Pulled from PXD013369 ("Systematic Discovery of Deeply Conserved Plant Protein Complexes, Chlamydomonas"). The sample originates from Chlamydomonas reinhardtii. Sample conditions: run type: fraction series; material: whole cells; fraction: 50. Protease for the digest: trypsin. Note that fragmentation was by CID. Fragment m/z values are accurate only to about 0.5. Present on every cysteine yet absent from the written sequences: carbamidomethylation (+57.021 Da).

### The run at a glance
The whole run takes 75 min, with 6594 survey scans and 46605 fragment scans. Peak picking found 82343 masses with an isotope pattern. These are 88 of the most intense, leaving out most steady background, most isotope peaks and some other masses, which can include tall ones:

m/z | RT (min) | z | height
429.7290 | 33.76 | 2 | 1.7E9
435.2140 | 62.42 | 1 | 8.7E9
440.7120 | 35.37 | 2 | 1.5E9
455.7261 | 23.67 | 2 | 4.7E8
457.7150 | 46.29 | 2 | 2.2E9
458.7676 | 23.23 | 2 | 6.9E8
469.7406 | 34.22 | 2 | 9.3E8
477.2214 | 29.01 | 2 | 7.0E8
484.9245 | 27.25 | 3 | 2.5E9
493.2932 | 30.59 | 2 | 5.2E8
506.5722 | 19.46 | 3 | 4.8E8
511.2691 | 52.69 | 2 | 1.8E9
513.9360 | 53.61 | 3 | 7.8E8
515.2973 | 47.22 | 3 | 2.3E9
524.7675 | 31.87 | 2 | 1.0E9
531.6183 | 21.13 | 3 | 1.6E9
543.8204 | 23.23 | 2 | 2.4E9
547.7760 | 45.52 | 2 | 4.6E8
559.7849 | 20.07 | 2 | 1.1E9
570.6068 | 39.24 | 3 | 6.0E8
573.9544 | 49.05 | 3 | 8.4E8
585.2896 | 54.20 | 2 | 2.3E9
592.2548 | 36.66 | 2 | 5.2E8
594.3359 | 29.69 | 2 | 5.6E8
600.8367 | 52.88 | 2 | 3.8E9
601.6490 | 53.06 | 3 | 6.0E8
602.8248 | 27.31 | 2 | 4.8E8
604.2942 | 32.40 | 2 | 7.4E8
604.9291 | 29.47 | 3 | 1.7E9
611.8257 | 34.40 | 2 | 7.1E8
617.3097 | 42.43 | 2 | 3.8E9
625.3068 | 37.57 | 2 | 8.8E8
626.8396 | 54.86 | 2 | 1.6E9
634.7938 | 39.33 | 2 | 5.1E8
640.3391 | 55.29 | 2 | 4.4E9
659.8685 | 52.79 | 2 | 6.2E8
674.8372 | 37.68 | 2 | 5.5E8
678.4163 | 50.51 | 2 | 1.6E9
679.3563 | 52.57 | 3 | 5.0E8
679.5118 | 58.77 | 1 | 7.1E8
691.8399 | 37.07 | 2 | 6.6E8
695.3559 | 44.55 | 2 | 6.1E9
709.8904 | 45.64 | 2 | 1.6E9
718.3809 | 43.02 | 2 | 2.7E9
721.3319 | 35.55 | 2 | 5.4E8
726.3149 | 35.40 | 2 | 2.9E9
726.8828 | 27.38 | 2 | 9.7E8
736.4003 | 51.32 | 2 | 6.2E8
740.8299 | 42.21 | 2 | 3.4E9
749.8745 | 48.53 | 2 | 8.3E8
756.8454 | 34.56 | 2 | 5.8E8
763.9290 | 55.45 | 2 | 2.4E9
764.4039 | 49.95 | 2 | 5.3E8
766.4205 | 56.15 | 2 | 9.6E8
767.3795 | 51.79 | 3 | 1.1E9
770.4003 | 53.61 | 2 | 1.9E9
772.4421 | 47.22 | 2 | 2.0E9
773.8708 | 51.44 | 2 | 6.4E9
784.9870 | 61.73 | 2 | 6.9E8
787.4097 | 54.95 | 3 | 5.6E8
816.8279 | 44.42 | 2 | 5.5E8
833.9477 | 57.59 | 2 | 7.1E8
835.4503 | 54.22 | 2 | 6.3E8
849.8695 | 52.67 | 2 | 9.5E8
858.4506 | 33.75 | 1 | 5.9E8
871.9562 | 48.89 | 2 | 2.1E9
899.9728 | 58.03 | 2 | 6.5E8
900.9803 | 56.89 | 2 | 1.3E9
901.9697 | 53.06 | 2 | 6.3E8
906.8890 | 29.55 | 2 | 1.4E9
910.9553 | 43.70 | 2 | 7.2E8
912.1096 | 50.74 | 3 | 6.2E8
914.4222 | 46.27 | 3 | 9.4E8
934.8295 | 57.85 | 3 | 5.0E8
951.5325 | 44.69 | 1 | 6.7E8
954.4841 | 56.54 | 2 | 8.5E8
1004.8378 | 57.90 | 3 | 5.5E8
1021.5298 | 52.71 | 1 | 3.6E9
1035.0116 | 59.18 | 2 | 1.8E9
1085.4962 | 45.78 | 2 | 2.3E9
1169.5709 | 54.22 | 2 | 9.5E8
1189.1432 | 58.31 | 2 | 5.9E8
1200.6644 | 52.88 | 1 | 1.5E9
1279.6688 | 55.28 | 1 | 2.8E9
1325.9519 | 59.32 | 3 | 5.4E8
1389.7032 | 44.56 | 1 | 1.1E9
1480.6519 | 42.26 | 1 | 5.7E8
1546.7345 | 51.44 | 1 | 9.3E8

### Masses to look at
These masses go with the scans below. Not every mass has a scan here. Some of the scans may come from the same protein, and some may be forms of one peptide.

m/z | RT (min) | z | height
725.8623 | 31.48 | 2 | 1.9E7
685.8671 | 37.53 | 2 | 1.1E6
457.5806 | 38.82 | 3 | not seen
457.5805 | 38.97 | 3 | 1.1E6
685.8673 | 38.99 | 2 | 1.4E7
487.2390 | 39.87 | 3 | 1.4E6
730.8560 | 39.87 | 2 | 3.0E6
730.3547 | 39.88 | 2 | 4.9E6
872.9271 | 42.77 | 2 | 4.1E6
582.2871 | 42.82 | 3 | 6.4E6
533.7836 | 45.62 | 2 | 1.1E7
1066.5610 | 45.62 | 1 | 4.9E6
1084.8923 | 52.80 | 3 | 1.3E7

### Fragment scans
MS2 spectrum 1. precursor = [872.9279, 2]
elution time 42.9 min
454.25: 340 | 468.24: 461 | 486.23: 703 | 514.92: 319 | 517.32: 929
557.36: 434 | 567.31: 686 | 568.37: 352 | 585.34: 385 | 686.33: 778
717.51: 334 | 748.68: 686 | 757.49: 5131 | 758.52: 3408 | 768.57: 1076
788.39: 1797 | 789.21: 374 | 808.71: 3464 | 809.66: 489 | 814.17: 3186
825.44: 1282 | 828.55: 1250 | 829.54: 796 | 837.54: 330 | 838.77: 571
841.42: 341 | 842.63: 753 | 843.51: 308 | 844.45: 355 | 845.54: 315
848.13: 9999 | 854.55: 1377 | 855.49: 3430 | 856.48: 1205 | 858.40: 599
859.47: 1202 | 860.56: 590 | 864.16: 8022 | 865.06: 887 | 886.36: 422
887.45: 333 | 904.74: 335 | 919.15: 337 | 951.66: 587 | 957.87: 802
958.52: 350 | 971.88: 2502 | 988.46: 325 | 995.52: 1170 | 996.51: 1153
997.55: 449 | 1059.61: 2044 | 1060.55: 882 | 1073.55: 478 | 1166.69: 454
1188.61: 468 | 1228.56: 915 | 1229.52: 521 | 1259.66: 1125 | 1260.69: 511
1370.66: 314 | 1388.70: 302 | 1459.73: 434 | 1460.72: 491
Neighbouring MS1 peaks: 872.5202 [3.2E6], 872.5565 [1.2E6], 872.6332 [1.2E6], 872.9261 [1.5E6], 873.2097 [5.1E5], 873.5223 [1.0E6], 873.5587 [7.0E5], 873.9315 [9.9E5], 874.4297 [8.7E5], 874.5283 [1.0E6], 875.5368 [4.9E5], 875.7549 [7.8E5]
Best hit: ERAEAEAEAAAEAAISR
Reliability: near certain
Protein: Uncharacterized protein (CHLRE_03g191150v5, A8IRX8)
Assigned peaks:
468.24: b4-H2O
486.23: b4
517.32: y5
557.36: b5
686.33: b6
717.51: y7
757.49: b7
788.39: y8
789.21: y8 iso1
808.71: y16++
841.42: y9-H2O
858.40: a8
859.47: y9
860.56: y9 iso1
864.16: parent-H2O++
886.36: b8
988.46: y10
1059.61: y11
1060.55: y11 iso1
1188.61: y12
1228.56: b12
1229.52: b12 iso1
1259.66: y13
1260.69: y13 iso1
1388.70: y14
1459.73: y15
1460.72: y15 iso1

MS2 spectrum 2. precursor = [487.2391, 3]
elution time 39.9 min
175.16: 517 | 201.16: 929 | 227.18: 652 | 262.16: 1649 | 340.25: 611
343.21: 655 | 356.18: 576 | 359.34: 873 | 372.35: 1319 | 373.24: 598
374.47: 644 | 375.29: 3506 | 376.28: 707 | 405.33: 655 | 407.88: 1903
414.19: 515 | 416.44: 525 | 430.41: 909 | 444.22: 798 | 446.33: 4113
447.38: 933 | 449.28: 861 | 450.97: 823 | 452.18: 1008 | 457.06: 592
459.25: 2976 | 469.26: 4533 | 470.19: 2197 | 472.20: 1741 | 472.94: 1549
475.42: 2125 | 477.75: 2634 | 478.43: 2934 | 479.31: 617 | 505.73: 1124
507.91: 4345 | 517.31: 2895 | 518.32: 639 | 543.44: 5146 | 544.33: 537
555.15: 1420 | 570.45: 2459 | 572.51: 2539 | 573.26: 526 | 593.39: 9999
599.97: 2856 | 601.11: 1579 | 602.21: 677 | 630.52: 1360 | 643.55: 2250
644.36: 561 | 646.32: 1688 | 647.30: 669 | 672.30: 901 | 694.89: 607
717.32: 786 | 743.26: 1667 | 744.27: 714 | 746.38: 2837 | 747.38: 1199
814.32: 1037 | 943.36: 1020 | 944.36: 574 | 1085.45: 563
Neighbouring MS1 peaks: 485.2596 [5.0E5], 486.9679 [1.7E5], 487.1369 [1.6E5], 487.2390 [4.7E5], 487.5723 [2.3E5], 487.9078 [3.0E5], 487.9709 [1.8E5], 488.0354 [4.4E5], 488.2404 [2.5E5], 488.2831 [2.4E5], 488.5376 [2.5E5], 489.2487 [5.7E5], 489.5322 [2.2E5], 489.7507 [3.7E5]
Against scan 1, this peptide measures about 285.15 Da lighter. Shared peaks include scan 1's y5 and y7. Shifted by that mass: scan 1's b4 to 201.16 (b2 here), b7 to 472.20 (b5 here), b12 to 943.36 (b10 here).
Best hit: AEAEAEAAAEAAISR
Reliability: near certain
Protein: Uncharacterized protein (CHLRE_03g191150v5, A8IRX8)
Assigned peaks:
175.16: y1
201.16: b2
262.16: y2
359.34: y7++
372.35: b8++
375.29: y3
376.28: y3 iso1
407.88: b9++
430.41: y9++
444.22: a5
446.33: y4
447.38: y4 iso1
472.20: b5
507.91: b11++
517.31: y5
518.32: y5 iso1
543.44: b12++
599.97: b13++
630.52: y13++
643.55: b14++
646.32: y6
647.30: y6 iso1
672.30: b7
694.89: y14++
717.32: y7
743.26: b8
744.27: b8 iso1
814.32: b9
943.36: b10
944.36: b10 iso1
1085.45: b12

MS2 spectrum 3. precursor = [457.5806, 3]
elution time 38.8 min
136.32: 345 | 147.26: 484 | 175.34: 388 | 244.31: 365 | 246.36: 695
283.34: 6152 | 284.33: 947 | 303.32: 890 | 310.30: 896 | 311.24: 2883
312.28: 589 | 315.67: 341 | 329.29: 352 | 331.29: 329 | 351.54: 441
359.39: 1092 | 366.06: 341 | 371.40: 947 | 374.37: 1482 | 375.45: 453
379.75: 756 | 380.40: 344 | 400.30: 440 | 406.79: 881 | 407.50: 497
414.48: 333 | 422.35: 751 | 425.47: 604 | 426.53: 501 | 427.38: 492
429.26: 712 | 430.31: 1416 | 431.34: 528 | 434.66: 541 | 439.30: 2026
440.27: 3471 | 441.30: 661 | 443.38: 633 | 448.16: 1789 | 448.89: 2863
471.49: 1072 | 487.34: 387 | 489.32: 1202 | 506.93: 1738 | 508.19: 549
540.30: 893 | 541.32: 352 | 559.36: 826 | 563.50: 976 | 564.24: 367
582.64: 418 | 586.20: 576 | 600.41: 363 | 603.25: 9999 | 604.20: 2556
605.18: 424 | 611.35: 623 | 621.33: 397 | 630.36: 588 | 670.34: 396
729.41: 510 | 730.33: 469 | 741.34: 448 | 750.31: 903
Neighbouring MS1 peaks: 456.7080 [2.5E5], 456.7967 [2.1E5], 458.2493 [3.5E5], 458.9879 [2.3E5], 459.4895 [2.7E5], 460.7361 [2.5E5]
Best hit: KSPEEVAAEALAR
Reliability: near certain
Protein: Uncharacterized protein (CHLRE_03g191150v5, A8IRX8)
Assigned peaks:
315.67: y6++
359.39: y3
371.40: b7++
406.79: b8++
430.31: y4
431.34: y4 iso1
471.49: b9++
506.93: b10++
559.36: y5
563.50: b11++
630.36: y6
670.34: b6
741.34: b7

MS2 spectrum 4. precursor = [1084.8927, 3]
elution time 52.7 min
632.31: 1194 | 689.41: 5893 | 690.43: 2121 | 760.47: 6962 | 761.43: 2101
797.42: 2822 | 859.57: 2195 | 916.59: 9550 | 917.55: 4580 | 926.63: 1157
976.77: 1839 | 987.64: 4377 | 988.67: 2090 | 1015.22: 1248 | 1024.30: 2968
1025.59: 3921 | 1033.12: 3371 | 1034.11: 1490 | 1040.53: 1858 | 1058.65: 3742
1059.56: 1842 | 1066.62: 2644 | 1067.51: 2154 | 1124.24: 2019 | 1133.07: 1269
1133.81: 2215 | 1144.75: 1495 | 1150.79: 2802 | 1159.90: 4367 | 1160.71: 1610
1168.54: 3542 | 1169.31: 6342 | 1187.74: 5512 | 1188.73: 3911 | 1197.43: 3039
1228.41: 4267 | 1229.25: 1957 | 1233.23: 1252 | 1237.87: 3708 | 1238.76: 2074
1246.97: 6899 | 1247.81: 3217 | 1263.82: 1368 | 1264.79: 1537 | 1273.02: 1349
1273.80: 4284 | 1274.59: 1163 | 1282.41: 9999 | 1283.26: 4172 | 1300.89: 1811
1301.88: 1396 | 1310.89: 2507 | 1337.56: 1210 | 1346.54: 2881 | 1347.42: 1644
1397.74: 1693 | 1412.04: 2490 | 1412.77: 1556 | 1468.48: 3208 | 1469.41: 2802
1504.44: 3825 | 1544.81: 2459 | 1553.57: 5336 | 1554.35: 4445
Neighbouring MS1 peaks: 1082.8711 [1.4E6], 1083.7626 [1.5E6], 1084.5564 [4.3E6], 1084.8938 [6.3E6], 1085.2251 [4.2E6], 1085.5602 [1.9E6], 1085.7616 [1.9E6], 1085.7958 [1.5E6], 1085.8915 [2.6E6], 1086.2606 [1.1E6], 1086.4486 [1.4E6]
Best hit: SVTISHATPGGAALTDQDQTLEAAGVAGAMLAVK selected as M+1
Reliability: very likely
Protein: Uncharacterized protein (CHLRE_03g191150v5, A8IRX8)
Assigned peaks:
632.31: y6 or b14++
689.41: y7
690.43: y7 iso1
760.47: y8
761.43: y8 iso1
797.42: b8
859.57: y9
916.59: y10
917.55: y10 iso1
976.77: b20++
987.64: y11
988.67: y11 iso1
1033.12: b21++
1058.65: y12
1059.56: y12 iso1
1124.24: b23-H2O++
1133.07: b23++
1168.54: b24++
1187.74: y13
1188.73: y13 iso1
1197.43: b25++
1228.41: y26++
1246.97: b26++
1263.82: b14
1282.41: b27++
1300.89: y14
1301.88: y14 iso1
1310.89: b28++
1346.54: b29++
1412.04: b30++
1468.48: b31++
1553.57: b33++

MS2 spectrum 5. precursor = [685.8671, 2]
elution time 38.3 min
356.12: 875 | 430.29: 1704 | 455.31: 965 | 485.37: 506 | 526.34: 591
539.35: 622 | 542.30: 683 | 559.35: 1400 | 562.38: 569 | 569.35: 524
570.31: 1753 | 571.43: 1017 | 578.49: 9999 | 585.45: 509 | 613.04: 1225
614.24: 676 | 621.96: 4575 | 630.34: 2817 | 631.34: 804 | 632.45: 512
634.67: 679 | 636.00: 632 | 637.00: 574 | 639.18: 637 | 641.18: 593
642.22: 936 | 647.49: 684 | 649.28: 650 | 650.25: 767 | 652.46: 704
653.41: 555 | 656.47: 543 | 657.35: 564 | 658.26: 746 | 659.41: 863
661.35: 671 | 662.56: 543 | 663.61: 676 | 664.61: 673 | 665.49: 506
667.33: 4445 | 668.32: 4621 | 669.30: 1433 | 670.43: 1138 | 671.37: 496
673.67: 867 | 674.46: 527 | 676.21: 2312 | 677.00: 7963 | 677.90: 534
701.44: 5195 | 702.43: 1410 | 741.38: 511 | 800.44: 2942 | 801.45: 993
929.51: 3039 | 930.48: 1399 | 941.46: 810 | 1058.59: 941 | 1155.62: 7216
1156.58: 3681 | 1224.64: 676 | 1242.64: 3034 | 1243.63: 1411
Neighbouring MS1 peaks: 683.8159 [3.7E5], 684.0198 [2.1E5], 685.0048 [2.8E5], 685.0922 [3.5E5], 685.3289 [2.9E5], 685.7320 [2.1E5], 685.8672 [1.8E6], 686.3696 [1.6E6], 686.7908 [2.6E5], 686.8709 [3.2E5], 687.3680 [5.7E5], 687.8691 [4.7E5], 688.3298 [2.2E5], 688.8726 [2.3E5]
Same neutral mass as scan 3, in a different charge state. Recurring here: that scan's b7, y4, y5 and y6.
Best hit: KSPEEVAAEALAR
Reliability: near certain
Protein: Uncharacterized protein (CHLRE_03g191150v5, A8IRX8)
Assigned peaks:
430.29: y4
542.30: y5-NH3
559.35: y5
578.49: y11++
613.04: y12-H2O++
621.96: y12++
630.34: y6
631.34: y6 iso1
652.46: b6-H2O
677.00: parent-H2O++
701.44: y7
702.43: y7 iso1
741.38: b7
800.44: y8
801.45: y8 iso1
929.51: y9
930.48: y9 iso1
941.46: b9
1058.59: y10
1155.62: y11
1156.58: y11 iso1
1224.64: y12-H2O
1242.64: y12
1243.63: y12 iso1

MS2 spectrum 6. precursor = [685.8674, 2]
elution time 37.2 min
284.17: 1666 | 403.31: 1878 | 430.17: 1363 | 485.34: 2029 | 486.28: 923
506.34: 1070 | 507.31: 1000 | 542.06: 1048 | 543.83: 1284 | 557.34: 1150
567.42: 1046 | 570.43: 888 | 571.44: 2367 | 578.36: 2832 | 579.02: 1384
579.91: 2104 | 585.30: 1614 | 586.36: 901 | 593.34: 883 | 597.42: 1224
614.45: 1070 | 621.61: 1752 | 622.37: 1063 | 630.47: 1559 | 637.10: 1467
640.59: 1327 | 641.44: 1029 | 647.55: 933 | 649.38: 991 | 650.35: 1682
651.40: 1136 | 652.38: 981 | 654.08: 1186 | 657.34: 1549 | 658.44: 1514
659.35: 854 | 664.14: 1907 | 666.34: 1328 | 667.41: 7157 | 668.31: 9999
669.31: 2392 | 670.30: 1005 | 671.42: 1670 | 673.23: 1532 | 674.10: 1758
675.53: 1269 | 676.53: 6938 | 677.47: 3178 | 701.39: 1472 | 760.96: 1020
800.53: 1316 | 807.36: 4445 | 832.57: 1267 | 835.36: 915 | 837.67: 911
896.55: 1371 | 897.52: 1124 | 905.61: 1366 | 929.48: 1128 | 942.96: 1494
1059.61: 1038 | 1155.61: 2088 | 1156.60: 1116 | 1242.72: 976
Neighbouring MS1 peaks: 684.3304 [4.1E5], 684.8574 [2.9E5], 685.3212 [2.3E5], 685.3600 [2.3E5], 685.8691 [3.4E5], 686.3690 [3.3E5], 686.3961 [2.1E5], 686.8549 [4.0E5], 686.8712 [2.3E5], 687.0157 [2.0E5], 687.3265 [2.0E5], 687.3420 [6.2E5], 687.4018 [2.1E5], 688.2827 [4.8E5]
Same precursor as scan 5. The peaks in common include scan 5's y4, y6, y7, y8, y9, y11, y11++ and y12.
Best hit: KSPEEVAAEALAR
Reliability: near certain
Protein: Uncharacterized protein (CHLRE_03g191150v5, A8IRX8)
Assigned peaks:
430.17: y4
571.44: b5
578.36: y11++
630.47: y6
676.53: parent-H2O++
701.39: y7
800.53: y8
929.48: y9
1155.61: y11
1156.60: y11 iso1
1242.72: y12

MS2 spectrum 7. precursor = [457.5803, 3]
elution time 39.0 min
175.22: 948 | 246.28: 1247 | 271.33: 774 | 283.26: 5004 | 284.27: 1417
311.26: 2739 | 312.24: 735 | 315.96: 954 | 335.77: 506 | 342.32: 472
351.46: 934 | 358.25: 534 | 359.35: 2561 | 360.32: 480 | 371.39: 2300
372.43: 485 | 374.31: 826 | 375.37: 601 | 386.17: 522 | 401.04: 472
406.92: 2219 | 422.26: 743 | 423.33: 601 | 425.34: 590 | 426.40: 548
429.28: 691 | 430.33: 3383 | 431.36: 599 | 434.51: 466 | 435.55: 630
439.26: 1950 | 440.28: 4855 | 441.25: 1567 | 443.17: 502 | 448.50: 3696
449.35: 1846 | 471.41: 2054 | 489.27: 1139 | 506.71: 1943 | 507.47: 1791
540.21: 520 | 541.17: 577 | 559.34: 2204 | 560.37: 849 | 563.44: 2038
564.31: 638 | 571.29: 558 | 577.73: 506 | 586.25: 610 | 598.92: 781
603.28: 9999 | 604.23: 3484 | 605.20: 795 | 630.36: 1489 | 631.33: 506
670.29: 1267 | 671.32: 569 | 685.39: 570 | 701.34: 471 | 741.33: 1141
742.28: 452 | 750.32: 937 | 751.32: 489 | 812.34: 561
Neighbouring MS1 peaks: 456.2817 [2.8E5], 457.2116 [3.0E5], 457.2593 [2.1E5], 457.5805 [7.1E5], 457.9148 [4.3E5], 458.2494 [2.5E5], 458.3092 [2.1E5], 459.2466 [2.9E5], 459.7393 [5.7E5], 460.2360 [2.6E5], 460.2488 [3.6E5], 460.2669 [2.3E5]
The same neutral mass as scan 5, in a different charge state. Shared peaks include that scan's b7, y4, y5, y6 and y7.
Best hit: KSPEEVAAEALAR
Reliability: near certain
Protein: Uncharacterized protein (CHLRE_03g191150v5, A8IRX8)
Assigned peaks:
175.22: y1
246.28: y2
315.96: y6++
335.77: b6++
351.46: y7++
359.35: y3
360.32: y3 iso1
371.39: b7++
406.92: b8++
430.33: y4
431.36: y4 iso1
471.41: b9++
506.71: b10++
559.34: y5
560.37: y5 iso1
563.44: b11++
571.29: b5
598.92: b12++
630.36: y6
631.33: y6 iso1
670.29: b6
671.32: b6 iso1
701.34: y7
741.33: b7
742.28: b7 iso1
812.34: b8

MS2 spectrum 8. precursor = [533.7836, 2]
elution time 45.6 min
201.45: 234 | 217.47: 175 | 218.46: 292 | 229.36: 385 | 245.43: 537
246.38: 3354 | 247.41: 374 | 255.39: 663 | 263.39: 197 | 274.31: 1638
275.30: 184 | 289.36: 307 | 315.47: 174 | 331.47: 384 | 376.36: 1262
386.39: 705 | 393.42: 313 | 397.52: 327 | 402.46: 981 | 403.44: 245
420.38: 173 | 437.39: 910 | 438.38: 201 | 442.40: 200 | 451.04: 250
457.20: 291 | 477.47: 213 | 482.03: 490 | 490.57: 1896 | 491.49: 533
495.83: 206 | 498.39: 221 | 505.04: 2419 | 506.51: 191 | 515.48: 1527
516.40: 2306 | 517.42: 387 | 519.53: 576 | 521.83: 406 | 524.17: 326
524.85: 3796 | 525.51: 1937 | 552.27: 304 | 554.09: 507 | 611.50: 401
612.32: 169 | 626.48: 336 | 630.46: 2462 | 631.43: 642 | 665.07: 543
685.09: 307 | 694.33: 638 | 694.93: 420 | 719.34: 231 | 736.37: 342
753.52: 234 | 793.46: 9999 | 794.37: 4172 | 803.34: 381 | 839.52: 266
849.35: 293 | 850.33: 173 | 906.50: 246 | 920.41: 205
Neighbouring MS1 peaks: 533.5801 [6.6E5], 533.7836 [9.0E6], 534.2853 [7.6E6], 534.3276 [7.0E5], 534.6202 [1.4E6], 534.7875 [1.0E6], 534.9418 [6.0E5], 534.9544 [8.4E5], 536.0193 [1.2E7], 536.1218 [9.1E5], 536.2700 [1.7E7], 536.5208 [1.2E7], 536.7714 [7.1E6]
Best hit: CLYDLALAK
Reliability: near certain
Protein: Uncharacterized protein (CHLRE_03g191150v5, A8IRX8)
Assigned peaks:
218.46: y2
246.38: a2
274.31: b2
331.47: y3
402.46: y4
403.44: y4 iso1
437.39: b3
438.38: b3 iso1
498.39: y5-NH3
515.48: y5
524.85: parent-H2O++
552.27: b4
630.46: y6
631.43: y6 iso1
736.37: b6
793.46: y7
794.37: y7 iso1
906.50: y8

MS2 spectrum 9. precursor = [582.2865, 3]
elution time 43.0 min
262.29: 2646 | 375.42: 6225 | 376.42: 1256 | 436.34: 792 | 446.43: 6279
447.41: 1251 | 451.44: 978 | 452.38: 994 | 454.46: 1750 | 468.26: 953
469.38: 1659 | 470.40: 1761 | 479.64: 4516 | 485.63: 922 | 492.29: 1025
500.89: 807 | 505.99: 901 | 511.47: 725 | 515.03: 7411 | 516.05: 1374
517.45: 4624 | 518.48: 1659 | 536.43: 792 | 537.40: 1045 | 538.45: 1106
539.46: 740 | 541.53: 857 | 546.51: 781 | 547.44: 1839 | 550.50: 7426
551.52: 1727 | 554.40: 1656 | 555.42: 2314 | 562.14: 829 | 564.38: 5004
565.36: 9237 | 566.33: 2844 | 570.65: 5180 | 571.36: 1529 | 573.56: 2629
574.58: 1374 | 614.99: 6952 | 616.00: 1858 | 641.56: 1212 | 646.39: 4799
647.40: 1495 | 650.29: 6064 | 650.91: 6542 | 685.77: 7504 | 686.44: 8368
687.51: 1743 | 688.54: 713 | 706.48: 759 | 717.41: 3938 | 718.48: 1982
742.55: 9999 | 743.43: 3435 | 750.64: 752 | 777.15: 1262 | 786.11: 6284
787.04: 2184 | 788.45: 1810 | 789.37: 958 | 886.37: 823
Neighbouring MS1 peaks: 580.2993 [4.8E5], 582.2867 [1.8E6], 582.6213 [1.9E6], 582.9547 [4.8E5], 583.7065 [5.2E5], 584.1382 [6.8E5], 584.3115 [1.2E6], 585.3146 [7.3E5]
The same neutral mass as scan 1, at another charge and at about the same time. Shared peaks include scan 1's b6, y5, y7 and y8.
Best hit: ERAEAEAEAAAEAAISR
Reliability: near certain
Protein: Uncharacterized protein (CHLRE_03g191150v5, A8IRX8)
Assigned peaks:
262.29: y2
375.42: y3
376.42: y3 iso1
446.43: y4
447.41: y4 iso1
470.40: b9-H2O++
479.64: b9++
505.99: b10-H2O++
515.03: b10++
517.45: y5
518.48: y5 iso1
541.53: b11-H2O++
550.50: b11++
614.99: b12++
641.56: b13-H2O++
646.39: y6
647.40: y6 iso1
650.29: b13++
686.44: b6
687.51: b6 iso1
717.41: y7
718.48: y7 iso1
742.55: b15++
777.15: b16-H2O++
786.11: b16++
788.45: y8
789.37: y8 iso1

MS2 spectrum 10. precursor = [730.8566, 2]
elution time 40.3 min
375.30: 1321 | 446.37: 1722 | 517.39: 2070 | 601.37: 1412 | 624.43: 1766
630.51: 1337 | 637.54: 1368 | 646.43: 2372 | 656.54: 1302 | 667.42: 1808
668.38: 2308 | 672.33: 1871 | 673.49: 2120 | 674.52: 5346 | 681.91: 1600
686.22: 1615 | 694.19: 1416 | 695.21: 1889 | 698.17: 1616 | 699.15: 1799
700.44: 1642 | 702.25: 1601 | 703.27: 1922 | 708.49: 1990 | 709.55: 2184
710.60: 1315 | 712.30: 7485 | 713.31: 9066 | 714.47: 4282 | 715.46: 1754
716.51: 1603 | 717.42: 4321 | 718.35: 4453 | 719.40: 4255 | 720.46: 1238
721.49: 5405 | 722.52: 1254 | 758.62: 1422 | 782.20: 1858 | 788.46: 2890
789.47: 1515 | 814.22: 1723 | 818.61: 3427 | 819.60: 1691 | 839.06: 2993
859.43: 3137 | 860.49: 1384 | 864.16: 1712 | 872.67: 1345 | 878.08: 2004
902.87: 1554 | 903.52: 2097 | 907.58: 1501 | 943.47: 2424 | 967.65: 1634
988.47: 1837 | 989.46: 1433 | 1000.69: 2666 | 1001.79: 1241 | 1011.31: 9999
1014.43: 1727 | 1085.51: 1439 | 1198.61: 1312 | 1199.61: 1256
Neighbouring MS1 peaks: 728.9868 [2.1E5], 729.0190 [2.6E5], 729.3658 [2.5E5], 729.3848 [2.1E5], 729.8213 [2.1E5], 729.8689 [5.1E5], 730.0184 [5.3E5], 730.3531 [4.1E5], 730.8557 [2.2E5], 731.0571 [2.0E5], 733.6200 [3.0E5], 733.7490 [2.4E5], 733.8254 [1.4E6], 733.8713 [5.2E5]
Best hit: AEAEAEAAAEAAISR selected as M+1
Reliability: near certain
Protein: Uncharacterized protein (CHLRE_03g191150v5, A8IRX8)
Assigned peaks:
375.30: y3
446.37: y4
517.39: y5
601.37: b6
630.51: y13++
646.43: y6
672.33: b7
700.44: y7-NH3
717.42: y7
721.49: parent-H2O++
788.46: y8
789.47: y8 iso1
859.43: y9
860.49: y9 iso1
943.47: b10
988.47: y10
989.46: y10 iso1
1014.43: b11
1085.51: b12
1198.61: b13

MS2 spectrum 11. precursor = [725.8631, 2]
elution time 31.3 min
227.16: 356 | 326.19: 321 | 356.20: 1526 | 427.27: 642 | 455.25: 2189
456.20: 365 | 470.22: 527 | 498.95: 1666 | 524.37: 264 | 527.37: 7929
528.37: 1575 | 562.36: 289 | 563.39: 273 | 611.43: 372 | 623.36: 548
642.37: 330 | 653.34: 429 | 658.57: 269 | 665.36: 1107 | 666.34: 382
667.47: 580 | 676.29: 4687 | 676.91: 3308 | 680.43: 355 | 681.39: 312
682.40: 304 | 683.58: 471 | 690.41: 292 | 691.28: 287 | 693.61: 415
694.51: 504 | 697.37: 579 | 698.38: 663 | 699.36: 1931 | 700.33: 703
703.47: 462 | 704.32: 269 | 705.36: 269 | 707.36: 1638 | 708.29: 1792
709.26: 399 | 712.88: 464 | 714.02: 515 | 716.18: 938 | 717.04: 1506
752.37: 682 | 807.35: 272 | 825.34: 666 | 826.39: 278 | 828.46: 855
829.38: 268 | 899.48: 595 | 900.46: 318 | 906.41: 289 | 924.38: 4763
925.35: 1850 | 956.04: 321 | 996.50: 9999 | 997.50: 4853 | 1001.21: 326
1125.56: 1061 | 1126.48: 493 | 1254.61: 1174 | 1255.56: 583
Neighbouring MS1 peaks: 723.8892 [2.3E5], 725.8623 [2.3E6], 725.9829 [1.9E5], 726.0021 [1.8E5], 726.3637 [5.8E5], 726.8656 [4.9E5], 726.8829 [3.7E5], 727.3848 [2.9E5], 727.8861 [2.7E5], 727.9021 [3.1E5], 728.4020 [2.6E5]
Best hit: VPEEPAEGDPAALR
Reliability: near certain
Protein: Uncharacterized protein (CHLRE_03g191150v5, A8IRX8)
Assigned peaks:
326.19: b3
427.27: a4
455.25: b4
456.20: b4 iso1
498.95: y10++
524.37: a5
527.37: y5
528.37: y5 iso1
623.36: b6
642.37: y6
676.29: y13++
699.36: y7
700.33: y7 iso1
717.04: parent-H2O++
752.37: b7
828.46: y8
829.38: y8 iso1
899.48: y9
900.46: y9 iso1
906.41: b9-H2O
924.38: b9
925.35: b9 iso1
996.50: y10
997.50: y10 iso1
1125.56: y11
1126.48: y11 iso1
1254.61: y12
1255.56: y12 iso1

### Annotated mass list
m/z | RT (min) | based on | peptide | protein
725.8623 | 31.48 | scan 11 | VPEEPAEGDPAALR | Uncharacterized protein (A8IRX8)
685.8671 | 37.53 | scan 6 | KSPEEVAAEALAR | Uncharacterized protein (A8IRX8)
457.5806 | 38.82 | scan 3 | KSPEEVAAEALAR | Uncharacterized protein (A8IRX8)
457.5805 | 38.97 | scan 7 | KSPEEVAAEALAR | Uncharacterized protein (A8IRX8)
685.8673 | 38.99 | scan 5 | KSPEEVAAEALAR | Uncharacterized protein (A8IRX8)
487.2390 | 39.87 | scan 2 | AEAEAEAAAEAAISR | Uncharacterized protein (A8IRX8)
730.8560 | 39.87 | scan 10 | AEAEAEAAAEAAISR selected as M+1 | Uncharacterized protein (A8IRX8)
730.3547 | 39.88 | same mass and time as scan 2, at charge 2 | AEAEAEAAAEAAISR | Uncharacterized protein (A8IRX8)
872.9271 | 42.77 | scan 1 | ERAEAEAEAAAEAAISR | Uncharacterized protein (A8IRX8)
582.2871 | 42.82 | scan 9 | ERAEAEAEAAAEAAISR | Uncharacterized protein (A8IRX8)
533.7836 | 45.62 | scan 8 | CLYDLALAK | Uncharacterized protein (A8IRX8)
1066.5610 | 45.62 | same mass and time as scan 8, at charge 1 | CLYDLALAK | Uncharacterized protein (A8IRX8)
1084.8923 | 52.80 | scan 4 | SVTISHATPGGAALTDQDQTLEAAGVAGAMLAVK selected as M+1 | Uncharacterized protein (A8IRX8)

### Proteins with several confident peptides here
- Scans 1, 2, 3, 4, 5, 6, 7, 8, 9, 10 and 11: 6 peptides of Uncharacterized protein (CHLRE_03g191150v5, A8IRX8). These scans cover residues 404-447, 470-478 and 487-520 of its 523 residues.